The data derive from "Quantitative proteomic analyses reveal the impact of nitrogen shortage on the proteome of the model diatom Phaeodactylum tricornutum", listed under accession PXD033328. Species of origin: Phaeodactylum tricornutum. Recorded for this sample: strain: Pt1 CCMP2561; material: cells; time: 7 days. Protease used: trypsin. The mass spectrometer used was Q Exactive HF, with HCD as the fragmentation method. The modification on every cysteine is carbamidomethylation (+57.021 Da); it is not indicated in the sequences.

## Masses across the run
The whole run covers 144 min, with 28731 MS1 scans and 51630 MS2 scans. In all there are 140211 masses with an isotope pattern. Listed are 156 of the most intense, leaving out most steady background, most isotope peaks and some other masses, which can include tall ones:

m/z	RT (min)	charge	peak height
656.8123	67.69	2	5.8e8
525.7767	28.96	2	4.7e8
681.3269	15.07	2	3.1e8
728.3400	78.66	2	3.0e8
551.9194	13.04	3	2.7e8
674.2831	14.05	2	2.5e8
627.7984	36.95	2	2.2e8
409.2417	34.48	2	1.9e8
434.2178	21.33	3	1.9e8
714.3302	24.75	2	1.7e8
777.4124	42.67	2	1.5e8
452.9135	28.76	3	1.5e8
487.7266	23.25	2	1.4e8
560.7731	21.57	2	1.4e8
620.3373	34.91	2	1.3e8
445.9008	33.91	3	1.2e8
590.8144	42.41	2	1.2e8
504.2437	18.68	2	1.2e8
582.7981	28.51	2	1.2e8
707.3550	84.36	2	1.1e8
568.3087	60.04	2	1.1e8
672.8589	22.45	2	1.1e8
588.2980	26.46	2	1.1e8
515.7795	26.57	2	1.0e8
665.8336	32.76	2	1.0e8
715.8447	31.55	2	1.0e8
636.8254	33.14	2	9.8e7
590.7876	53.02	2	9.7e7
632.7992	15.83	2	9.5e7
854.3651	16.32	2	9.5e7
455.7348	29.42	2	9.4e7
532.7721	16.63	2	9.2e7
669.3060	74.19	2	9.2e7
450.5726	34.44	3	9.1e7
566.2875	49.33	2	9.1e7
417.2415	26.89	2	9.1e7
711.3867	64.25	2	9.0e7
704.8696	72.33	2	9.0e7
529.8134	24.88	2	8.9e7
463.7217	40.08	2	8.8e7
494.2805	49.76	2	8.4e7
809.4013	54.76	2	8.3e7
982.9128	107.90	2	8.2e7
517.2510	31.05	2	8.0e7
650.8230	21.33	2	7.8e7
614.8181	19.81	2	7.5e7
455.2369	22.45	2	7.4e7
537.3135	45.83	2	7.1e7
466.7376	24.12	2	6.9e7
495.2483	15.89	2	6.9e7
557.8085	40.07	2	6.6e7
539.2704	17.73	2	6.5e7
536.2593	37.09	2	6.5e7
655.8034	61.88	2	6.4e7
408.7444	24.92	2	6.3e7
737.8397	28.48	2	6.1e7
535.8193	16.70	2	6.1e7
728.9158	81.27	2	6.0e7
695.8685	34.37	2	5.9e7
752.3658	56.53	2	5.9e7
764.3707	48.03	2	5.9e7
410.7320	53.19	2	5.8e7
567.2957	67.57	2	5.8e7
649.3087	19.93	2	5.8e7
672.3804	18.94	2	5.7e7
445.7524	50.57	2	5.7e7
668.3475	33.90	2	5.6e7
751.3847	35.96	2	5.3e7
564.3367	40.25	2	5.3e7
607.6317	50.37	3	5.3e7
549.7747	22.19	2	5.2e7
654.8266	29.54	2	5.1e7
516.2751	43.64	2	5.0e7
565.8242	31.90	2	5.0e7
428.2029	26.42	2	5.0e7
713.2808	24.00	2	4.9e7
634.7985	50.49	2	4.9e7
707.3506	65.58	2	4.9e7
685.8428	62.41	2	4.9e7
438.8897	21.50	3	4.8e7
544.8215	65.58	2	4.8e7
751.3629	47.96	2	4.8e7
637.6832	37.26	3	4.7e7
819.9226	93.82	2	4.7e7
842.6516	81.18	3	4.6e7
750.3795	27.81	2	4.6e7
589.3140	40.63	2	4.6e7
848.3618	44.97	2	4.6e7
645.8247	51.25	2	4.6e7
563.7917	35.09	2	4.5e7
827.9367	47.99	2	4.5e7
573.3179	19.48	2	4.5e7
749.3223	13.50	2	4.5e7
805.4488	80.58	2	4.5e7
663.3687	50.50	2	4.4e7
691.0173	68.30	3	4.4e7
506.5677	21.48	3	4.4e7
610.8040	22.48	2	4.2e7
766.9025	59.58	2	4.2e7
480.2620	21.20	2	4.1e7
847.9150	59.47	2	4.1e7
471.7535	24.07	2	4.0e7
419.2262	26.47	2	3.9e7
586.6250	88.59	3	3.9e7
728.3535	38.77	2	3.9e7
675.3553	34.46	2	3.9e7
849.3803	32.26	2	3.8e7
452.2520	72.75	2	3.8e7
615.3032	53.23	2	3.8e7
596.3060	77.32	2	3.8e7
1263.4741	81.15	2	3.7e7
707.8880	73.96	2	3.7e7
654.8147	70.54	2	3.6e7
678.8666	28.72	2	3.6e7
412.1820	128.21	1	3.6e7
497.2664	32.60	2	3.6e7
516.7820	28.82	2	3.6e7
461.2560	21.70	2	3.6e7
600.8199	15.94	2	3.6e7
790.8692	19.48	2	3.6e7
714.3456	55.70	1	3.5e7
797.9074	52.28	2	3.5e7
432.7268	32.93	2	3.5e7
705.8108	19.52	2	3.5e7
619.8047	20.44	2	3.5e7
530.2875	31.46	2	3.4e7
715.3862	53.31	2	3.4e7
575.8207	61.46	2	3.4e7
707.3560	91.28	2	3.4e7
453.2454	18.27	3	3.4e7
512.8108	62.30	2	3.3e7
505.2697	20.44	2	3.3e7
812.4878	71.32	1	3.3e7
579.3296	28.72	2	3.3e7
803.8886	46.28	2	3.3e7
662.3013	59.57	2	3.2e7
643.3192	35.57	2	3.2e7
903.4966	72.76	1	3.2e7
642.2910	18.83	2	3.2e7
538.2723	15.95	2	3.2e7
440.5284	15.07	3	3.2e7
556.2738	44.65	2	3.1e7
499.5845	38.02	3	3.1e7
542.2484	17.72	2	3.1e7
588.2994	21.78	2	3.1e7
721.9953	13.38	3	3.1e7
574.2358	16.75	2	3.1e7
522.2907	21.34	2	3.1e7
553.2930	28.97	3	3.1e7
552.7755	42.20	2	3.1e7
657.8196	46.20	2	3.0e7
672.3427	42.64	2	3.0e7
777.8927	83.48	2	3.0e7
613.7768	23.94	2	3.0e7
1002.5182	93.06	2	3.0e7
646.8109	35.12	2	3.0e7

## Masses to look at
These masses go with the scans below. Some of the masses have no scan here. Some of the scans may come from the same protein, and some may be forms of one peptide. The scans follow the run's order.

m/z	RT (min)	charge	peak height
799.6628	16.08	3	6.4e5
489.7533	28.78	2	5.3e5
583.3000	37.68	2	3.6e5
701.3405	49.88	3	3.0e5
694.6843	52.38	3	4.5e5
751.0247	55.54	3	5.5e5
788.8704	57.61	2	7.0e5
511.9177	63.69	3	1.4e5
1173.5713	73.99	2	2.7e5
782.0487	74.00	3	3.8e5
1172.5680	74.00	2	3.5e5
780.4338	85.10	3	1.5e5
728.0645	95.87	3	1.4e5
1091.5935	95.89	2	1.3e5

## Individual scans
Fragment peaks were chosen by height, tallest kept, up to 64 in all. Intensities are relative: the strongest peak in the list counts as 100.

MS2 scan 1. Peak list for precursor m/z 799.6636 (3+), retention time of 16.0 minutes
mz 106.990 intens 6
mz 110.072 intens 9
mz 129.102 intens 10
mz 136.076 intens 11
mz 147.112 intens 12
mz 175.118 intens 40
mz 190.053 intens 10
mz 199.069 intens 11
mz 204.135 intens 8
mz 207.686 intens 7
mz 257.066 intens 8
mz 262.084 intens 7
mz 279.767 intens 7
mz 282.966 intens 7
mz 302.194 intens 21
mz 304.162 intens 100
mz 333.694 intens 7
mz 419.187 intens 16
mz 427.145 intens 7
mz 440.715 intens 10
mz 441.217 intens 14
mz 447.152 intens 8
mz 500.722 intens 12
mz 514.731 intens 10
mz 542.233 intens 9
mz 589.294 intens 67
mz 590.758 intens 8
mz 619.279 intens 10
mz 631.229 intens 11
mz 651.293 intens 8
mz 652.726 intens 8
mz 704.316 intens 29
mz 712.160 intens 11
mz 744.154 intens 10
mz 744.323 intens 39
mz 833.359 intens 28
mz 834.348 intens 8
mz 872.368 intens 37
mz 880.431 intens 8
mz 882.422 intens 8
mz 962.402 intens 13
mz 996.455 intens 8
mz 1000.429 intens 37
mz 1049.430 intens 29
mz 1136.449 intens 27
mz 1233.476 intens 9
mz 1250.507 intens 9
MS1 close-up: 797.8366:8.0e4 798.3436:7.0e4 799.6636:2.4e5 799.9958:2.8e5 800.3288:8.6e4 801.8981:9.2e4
Ions assigned: 175.118 -> y1 +R, 304.162 -> y2 +E, 419.187 -> y3 +D, 589.294 -> y5 +GL, 704.316 -> y6 +D, 833.359 -> y7 +E, 962.402 -> y8 +E, 1049.430 -> y9 +S, 1136.449 -> y10 +S, 1250.507 -> y11 +N, 744.323 -> b6, 872.368 -> b7 +Q, 1000.429 -> b8 +Q, 500.722 -> b8++, 1233.476 -> y11-NH3, 262.084 -> M[Oxidation]N internal
Assignment: LDDREDQQM[Oxidation]NSSEEDGLDER 99%

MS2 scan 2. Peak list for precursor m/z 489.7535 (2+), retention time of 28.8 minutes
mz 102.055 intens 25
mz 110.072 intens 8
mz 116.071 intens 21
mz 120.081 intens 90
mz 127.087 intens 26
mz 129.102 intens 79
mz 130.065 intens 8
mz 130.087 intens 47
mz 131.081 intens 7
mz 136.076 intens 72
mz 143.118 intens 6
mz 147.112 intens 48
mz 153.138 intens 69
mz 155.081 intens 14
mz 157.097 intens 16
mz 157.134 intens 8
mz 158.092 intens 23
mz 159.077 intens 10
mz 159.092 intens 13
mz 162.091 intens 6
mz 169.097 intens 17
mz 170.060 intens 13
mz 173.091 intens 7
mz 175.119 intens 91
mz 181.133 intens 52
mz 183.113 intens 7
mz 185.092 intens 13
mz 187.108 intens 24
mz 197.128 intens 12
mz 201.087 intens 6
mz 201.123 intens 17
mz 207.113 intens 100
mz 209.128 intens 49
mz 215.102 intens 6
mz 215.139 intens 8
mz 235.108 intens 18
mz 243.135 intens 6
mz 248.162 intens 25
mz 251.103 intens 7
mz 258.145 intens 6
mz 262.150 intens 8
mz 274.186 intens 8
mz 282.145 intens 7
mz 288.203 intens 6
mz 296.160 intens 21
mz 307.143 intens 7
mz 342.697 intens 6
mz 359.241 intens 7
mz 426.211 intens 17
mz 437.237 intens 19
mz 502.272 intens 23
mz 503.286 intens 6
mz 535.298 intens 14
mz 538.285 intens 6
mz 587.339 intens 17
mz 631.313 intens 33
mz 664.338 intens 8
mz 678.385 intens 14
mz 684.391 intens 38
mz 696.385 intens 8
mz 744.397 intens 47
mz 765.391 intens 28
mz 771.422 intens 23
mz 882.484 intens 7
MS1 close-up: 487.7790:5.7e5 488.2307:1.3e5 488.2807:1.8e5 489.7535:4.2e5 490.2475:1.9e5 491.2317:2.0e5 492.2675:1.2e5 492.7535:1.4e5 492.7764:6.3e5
Ions assigned: 175.119 -> y1 +R, 274.186 -> y2 +V, 502.272 -> y4 +NN, 631.313 -> y5 +E, 744.397 -> y6 +L, 235.108 -> b2 +SF, 158.092 -> y1-NH3, 437.237 -> y7-H2O++, 207.113 -> a2, 102.055 -> imm. E, 120.081 -> imm. F
Assignment: SFLENNVR 95%

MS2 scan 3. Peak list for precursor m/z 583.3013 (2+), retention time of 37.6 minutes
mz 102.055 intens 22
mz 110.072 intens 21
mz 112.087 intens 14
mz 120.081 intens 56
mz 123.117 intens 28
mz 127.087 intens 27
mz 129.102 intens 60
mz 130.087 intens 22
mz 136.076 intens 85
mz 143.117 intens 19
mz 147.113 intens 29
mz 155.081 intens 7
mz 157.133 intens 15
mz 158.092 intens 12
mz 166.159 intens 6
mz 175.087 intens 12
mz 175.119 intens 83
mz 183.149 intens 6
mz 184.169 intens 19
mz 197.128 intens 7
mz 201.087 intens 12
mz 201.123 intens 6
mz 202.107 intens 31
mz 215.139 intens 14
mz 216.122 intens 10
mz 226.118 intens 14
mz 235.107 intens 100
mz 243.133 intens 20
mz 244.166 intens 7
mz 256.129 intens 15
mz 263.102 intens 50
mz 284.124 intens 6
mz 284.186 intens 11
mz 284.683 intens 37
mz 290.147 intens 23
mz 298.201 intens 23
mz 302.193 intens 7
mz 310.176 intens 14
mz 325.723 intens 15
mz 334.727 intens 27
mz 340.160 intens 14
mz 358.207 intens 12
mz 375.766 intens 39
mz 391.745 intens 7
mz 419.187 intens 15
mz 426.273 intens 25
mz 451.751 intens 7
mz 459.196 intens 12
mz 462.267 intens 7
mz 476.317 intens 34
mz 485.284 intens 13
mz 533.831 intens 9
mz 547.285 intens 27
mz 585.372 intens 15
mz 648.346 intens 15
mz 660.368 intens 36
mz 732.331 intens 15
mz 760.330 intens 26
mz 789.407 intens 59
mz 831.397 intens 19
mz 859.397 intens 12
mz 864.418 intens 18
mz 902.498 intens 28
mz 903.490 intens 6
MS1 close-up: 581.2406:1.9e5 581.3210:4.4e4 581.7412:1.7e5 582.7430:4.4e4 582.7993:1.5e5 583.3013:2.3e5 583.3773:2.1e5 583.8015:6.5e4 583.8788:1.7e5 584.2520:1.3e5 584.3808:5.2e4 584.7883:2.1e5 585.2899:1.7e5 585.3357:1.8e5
Ions assigned: 175.119 -> y1 +R, 290.147 -> y2 +D, 419.187 -> y3 +E, 547.285 -> y4 +K, 660.368 -> y5 +L, 789.407 -> y6 +E, 902.498 -> y7 +I, 451.751 -> y7++, 263.102 -> b2 +DF, 158.092 -> y1-NH3, 235.107 -> a2, 102.055 -> imm. E, 112.087 -> imm. R-NH3, 120.081 -> imm. F
Assignment: DFIELKEDR with an M+1 precursor 99%

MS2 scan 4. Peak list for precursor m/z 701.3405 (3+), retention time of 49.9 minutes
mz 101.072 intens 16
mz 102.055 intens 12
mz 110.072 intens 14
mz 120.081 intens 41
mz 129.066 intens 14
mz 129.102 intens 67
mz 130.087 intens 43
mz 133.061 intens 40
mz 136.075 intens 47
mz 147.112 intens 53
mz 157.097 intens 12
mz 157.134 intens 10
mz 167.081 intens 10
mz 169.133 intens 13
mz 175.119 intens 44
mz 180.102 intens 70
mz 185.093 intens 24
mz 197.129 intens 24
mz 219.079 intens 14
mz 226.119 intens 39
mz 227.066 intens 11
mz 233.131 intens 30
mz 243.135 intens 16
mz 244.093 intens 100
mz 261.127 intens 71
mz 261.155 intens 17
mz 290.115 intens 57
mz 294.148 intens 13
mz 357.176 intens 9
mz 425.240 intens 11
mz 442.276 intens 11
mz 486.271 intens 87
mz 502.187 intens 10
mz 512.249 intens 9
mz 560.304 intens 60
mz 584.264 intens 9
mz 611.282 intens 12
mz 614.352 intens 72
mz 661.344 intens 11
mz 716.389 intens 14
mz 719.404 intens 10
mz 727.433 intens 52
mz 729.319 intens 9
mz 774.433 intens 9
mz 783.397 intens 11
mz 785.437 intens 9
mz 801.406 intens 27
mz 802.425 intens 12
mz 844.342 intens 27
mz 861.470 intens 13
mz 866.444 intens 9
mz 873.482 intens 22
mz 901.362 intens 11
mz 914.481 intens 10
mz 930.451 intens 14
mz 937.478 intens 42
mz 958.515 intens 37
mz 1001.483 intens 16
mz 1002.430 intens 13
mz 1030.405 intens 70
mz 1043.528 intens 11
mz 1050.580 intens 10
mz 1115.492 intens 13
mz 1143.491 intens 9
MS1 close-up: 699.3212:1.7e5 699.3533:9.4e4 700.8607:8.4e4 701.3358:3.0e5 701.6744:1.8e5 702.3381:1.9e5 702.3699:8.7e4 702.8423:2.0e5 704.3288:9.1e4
Ions assigned: 147.112 -> y1 +K, 560.304 -> y5, 661.344 -> y6 +T, 774.433 -> y7 +L, 861.470 -> y8 +S, 958.515 -> y9 +P, 502.187 -> b4, 729.319 -> b6 +LN, 844.342 -> b7 +D, 901.362 -> b8 +G, 1030.405 -> b9 +E, 1143.491 -> b10 +L, 129.102 -> y1-H2O, 130.087 -> y1-NH3, 1115.492 -> a10, 101.072 -> imm. Q, 102.055 -> imm. E
Assignment: DRDDLNDGELPSLTPTSQK with an M+1 precursor 99%

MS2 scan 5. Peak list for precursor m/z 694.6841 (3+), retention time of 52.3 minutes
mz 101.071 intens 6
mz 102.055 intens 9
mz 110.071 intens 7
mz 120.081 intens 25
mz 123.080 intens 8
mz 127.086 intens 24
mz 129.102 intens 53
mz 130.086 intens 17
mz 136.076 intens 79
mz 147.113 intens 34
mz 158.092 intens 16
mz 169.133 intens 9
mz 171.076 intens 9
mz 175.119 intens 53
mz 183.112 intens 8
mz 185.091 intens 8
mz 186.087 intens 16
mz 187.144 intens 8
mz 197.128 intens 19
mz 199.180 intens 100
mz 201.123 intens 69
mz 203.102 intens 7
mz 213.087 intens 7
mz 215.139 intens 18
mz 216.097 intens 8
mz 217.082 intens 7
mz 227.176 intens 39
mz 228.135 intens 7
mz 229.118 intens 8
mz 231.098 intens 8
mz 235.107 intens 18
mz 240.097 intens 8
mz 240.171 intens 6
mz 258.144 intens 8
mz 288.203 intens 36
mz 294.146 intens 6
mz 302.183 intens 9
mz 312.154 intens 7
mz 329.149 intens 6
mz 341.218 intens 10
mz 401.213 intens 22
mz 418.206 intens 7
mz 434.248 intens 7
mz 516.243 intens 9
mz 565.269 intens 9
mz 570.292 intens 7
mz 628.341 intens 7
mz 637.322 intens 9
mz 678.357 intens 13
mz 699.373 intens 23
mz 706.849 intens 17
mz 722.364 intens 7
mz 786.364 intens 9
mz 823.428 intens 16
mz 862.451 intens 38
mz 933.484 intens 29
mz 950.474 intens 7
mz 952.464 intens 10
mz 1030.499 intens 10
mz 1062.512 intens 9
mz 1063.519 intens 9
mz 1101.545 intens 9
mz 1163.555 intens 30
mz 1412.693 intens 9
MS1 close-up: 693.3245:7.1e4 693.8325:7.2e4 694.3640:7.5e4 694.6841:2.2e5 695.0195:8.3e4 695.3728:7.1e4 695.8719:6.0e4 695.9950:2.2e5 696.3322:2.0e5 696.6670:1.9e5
Ions assigned: 175.119 -> y1 +R, 418.206 -> y3 +QD, 565.269 -> y4 +F, 678.357 -> y5 +I, 1030.499 -> y8 +SHQ, 1101.545 -> y9 +A, 1412.693 -> y12 +PVD, 706.849 -> y12++, 227.176 -> b2 +LI, 341.218 -> b3 +N, 158.092 -> y1-NH3, 199.180 -> a2, 312.154 -> PVD internal, 101.071 -> imm. Q, 110.071 -> imm. H, 120.081 -> imm. F
Assignment: LINAGNSPVDASHQIFQDR 99%

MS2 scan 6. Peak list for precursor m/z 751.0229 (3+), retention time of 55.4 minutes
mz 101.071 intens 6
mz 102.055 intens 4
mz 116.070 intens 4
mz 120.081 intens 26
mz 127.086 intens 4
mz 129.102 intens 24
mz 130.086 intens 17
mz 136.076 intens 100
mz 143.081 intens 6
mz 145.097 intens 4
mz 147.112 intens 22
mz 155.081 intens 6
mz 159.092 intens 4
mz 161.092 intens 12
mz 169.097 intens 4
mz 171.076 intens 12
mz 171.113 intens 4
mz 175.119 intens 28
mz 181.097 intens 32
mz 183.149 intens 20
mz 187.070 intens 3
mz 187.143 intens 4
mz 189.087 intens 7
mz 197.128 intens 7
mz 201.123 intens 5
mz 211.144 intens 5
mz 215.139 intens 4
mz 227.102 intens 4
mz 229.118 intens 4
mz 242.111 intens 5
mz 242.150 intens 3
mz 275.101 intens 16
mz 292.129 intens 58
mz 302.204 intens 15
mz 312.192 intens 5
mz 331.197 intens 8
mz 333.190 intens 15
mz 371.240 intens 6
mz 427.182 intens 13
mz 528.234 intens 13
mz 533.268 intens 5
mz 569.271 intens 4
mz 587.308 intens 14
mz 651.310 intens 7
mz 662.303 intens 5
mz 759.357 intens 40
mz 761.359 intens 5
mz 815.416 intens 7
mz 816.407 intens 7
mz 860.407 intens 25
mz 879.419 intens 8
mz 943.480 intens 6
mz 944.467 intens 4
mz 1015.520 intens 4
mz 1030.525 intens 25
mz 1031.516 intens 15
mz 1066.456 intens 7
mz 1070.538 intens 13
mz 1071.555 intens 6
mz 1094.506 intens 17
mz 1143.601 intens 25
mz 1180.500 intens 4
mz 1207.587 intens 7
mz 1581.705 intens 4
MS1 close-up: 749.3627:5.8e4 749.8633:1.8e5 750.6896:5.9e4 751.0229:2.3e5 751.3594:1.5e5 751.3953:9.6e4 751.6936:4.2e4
Ions assigned: 147.112 -> y1 +K, 333.190 -> y2 +W, 533.268 -> y4 +AE, 662.303 -> y5 +E, 759.357 -> y6 +P, 860.407 -> y7 +T, 1070.538 -> y9 +PI, 189.087 -> b2 +ST, 1066.456 -> b10, 1180.500 -> b11 +N, 129.102 -> y1-H2O, 130.086 -> y1-NH3, 171.076 -> b2-H2O, 242.111 -> b3-H2O, 161.092 -> a2, 102.055 -> imm. E, 120.081 -> imm. F, 159.092 -> imm. W
Assignment: STADEKFDTANPITPEAEWK with an M+1 precursor 90%

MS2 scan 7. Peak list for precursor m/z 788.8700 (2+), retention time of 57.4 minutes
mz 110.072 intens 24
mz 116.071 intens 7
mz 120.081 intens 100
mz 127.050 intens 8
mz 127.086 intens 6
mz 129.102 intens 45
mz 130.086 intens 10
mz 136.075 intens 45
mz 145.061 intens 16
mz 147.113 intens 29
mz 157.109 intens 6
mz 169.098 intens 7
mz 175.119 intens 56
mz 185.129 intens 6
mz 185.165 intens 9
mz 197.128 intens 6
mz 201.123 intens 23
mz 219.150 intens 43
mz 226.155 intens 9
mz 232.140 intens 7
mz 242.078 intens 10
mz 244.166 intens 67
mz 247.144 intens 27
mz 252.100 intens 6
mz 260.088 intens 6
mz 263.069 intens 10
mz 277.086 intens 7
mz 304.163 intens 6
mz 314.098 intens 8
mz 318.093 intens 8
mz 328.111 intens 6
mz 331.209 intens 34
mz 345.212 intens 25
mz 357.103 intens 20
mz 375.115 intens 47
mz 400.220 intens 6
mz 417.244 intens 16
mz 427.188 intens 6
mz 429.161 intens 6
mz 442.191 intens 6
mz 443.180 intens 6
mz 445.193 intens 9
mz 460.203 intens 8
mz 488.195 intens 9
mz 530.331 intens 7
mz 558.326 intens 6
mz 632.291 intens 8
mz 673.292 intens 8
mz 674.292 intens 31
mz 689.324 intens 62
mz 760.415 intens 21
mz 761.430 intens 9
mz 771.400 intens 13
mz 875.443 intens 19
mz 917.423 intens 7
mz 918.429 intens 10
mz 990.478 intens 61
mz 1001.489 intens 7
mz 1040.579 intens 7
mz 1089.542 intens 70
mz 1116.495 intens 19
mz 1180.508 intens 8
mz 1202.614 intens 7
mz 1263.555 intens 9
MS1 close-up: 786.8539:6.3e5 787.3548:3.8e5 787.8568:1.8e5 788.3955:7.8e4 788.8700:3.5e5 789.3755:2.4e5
Ions assigned: 175.119 -> y1 +R, 304.163 -> y2 +E, 417.244 -> y3 +I, 530.331 -> y4 +I, 760.415 -> y6 +TE, 875.443 -> y7 +D, 990.478 -> y8 +D, 1089.542 -> y9 +V, 1202.614 -> y10 +I, 145.061 -> b2 +GS, 260.088 -> b3 +D, 375.115 -> b4 +D, 488.195 -> b5 +I, 157.109 -> y1-H2O, 400.220 -> y3-NH3, 127.050 -> b2-H2O, 242.078 -> b3-H2O, 357.103 -> b4-H2O, 460.203 -> a5, 318.093 -> SDD internal
Assignment: GSDDIVDDTEIIER 99%

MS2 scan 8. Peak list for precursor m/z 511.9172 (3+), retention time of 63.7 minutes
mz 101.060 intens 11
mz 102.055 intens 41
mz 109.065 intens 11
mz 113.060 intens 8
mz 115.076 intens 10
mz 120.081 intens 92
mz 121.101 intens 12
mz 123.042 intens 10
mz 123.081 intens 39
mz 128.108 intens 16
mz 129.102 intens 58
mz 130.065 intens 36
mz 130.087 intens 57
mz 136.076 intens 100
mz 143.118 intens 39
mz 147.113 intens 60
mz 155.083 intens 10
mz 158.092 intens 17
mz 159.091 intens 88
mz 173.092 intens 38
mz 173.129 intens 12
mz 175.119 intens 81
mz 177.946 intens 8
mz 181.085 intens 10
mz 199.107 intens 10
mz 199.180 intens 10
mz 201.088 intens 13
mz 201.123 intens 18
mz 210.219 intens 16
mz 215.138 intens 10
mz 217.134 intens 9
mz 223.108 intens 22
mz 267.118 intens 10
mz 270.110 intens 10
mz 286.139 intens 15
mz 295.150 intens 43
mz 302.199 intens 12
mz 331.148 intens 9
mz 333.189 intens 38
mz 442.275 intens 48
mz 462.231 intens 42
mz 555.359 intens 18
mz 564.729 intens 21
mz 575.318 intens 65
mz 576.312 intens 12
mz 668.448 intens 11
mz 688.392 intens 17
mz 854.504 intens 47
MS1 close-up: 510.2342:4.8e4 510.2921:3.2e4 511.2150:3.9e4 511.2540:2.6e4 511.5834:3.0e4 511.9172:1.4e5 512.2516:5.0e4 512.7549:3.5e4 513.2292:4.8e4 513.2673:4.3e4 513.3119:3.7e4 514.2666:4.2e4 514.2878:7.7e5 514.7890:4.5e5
Ions assigned: 175.119 -> y1 +R, 333.189 -> y3 +SA, 462.231 -> y4 +E, 575.318 -> y5 +L, 688.392 -> y6 +L, 201.088 -> b2 +AE, 158.092 -> y1-NH3, 223.108 -> y4-NH3++, 270.110 -> b3-H2O, 173.092 -> a2, 102.055 -> imm. E, 159.091 -> imm. W
Assignment: AESGNAEWLLESAR with an M+1 precursor 90%

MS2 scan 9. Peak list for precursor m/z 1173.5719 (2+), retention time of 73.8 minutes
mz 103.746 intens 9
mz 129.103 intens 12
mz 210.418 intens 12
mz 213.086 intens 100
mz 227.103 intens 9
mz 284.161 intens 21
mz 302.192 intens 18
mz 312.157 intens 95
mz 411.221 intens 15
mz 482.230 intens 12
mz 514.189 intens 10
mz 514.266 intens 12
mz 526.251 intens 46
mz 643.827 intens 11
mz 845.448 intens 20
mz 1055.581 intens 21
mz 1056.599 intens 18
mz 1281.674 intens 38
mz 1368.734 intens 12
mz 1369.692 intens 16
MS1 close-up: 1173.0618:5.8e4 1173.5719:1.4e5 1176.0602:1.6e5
Ions assigned: 845.448 -> y7, 1055.581 -> y9 +PL, 1281.674 -> y11 +PE, 1368.734 -> y12 +S, 129.103 -> y1-H2O, 514.266 -> y4-NH3, 482.230 -> b5-H2O, 312.157 -> PDV internal, 411.221 -> PDVV internal, 526.251 -> PDVVD internal
Assignment: STPDVVDFDSPEPLSNIQQQK with an M+2 precursor 60%; or other 40%

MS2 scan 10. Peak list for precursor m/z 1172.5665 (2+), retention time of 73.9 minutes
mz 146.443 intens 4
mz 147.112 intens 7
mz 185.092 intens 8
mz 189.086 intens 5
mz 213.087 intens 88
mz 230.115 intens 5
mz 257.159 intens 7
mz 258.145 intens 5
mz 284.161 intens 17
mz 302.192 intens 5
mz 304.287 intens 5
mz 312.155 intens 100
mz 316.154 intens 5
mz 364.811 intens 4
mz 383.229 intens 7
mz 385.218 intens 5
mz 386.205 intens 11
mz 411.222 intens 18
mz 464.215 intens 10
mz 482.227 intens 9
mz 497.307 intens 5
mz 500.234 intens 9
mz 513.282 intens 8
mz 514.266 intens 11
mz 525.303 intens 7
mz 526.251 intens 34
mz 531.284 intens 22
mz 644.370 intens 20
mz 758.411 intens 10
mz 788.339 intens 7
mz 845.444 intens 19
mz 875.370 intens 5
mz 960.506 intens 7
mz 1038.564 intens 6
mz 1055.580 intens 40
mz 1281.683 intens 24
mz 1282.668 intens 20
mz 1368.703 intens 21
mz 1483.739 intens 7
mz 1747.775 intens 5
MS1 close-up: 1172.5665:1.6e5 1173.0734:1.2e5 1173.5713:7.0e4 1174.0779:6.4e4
Ions assigned: 147.112 -> y1 +K, 531.284 -> y4 +QQQ, 644.370 -> y5 +I, 758.411 -> y6 +N, 845.444 -> y7 +S, 1055.580 -> y9 +PL, 1281.683 -> y11 +PE, 1368.703 -> y12 +S, 1483.739 -> y13 +D, 189.086 -> b2 +ST, 500.234 -> b5 +PDV, 257.159 -> y2-H2O, 385.218 -> y3-H2O, 386.205 -> y3-NH3, 1038.564 -> y9-NH3, 482.227 -> b5-H2O, 258.145 -> a3, 312.155 -> PDV internal, 411.222 -> PDVV internal, 525.303 -> PLSNI internal, 526.251 -> PDVVD internal
Assignment: STPDVVDFDSPEPLSNIQQQK 99%

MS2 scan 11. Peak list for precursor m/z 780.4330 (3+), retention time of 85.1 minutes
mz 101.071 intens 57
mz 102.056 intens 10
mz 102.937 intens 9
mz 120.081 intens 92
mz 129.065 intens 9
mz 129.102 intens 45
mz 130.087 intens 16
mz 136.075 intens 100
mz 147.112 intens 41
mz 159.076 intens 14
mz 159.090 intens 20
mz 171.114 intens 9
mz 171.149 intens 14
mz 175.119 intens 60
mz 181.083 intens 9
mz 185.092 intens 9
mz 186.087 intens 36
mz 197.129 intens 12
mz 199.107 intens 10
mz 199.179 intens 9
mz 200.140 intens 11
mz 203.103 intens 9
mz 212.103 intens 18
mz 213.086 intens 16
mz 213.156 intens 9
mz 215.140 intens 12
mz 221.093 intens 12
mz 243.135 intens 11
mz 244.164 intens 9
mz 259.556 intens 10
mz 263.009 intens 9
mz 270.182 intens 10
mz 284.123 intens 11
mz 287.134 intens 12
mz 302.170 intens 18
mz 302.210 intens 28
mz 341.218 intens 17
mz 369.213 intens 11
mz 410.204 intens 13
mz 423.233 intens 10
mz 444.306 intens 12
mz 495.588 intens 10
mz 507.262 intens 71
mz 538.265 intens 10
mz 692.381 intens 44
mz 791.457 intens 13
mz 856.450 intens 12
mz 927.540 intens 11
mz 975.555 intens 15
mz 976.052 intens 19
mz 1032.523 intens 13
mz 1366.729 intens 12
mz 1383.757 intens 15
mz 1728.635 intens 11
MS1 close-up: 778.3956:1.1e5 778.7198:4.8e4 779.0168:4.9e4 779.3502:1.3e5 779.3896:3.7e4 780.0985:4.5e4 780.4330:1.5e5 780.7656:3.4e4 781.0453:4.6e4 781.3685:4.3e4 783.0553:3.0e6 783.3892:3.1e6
Ions assigned: 175.119 -> y1 +R, 444.306 -> y3 +LR, 1383.757 -> y12, 692.381 -> y12++, 791.457 -> y14++ +VV, 975.555 -> y18++, 159.076 -> b2 +SA, 287.134 -> b3 +Q, 1366.729 -> y12-NH3, 101.071 -> imm. Q, 102.056 -> imm. E, 976.052 -> y18++ iso1
Assignment: SAQTPTGIVVPPISTSIEDLRR with an M+2 precursor 90%

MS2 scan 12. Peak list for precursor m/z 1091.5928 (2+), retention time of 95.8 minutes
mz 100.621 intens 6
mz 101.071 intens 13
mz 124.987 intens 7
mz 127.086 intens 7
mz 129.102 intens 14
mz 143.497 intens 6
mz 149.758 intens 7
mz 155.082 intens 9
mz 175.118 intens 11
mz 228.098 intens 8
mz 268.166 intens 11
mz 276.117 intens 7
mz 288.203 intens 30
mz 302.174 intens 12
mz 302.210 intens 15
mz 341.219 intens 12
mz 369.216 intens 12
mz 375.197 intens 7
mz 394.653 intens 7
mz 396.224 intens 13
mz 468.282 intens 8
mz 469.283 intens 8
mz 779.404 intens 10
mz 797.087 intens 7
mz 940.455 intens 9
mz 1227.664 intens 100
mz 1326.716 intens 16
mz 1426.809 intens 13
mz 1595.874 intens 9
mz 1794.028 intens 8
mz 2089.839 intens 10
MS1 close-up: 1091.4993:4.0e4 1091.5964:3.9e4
Ions assigned: 175.118 -> y1 +R, 288.203 -> y2 +L, 1227.664 -> y11, 1326.716 -> y12 +V, 1595.874 -> y15 +GIV, 1794.028 -> y17 +PT, 276.117 -> STS internal, 369.216 -> PTGI internal, 468.282 -> PTGIV internal, 101.071 -> imm. Q
Assignment: SAQTPTGIVVPPISTSIEDLR with an M+1 precursor 90%

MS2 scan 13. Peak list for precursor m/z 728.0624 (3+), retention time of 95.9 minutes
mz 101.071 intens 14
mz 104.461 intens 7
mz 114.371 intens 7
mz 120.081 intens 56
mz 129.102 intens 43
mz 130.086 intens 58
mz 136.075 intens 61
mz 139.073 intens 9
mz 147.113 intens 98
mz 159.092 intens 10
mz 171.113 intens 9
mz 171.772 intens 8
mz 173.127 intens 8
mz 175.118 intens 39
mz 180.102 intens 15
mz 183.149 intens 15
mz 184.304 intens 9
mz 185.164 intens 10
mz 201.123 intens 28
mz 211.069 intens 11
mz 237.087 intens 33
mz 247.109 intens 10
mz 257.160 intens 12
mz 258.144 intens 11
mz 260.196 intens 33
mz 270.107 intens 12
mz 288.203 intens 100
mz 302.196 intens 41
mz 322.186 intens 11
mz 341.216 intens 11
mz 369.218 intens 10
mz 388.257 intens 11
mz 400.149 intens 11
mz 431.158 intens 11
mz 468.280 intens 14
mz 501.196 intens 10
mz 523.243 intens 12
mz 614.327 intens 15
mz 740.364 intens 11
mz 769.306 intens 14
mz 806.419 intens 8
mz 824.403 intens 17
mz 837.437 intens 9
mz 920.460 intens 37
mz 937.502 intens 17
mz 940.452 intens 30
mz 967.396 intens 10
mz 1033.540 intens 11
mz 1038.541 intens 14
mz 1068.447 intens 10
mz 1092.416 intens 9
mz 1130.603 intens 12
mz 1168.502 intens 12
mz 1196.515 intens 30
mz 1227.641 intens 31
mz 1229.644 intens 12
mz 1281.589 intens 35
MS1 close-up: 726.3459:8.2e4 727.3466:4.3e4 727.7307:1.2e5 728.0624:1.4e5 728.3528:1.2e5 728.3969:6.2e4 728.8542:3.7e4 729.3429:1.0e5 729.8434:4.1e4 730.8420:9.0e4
Ions assigned: 175.118 -> y1 +R, 288.203 -> y2 +L, 920.460 -> y8, 1033.540 -> y9 +I, 1130.603 -> y10 +P, 1227.641 -> y11 +P, 614.327 -> y11++, 1038.541 -> y20-H2O++, 270.107 -> b3-NH3, 837.437 -> b9-H2O, 937.502 -> b10-NH3, 468.280 -> PTGIV internal, 101.071 -> imm. Q
Assignment: SAQTPTGIVVPPISTSIEDLR with an M+1 precursor 90%

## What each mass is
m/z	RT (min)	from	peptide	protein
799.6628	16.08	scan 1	LDDREDQQM[Oxidation]NSSEEDGLDER	Uncharacterized protein (B7FP70)
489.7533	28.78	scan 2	SFLENNVR	Uncharacterized protein (B7FP70)
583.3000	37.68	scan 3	DFIELKEDR with an M+1 precursor	Uncharacterized protein (B7FP70)
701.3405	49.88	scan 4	DRDDLNDGELPSLTPTSQK with an M+1 precursor	Uncharacterized protein (B7FP70)
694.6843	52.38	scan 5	LINAGNSPVDASHQIFQDR	Uncharacterized protein (B7FP70)
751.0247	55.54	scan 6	STADEKFDTANPITPEAEWK with an M+1 precursor	Uncharacterized protein (B7FP70)
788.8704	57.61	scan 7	GSDDIVDDTEIIER	Uncharacterized protein (B7FP70)
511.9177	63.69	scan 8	AESGNAEWLLESAR with an M+1 precursor	Uncharacterized protein (B7FP70)
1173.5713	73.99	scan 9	STPDVVDFDSPEPLSNIQQQK with an M+2 precursor (uncertain)	Uncharacterized protein (B7FP70), if the peptide is right
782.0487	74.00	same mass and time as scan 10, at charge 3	STPDVVDFDSPEPLSNIQQQK	Uncharacterized protein (B7FP70)
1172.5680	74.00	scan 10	STPDVVDFDSPEPLSNIQQQK	Uncharacterized protein (B7FP70)
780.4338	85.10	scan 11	SAQTPTGIVVPPISTSIEDLRR with an M+2 precursor	Uncharacterized protein (B7FP70)
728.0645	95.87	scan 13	SAQTPTGIVVPPISTSIEDLR with an M+1 precursor	Uncharacterized protein (B7FP70)
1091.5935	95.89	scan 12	SAQTPTGIVVPPISTSIEDLR with an M+1 precursor	Uncharacterized protein (B7FP70)

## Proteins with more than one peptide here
- Scans 1, 2, 3, 4, 5, 6, 7, 8, 10, 11, 12 and 13: 11 peptides of Uncharacterized protein (PHATRDRAFT_42689, B7FP70). These scans cover residues 75-93, 170-183, 339-357, 533-541, 607-626, 896-916, 1195-1216 and 1268-1309 of its 1715 residues. Scan 9 may belong here too.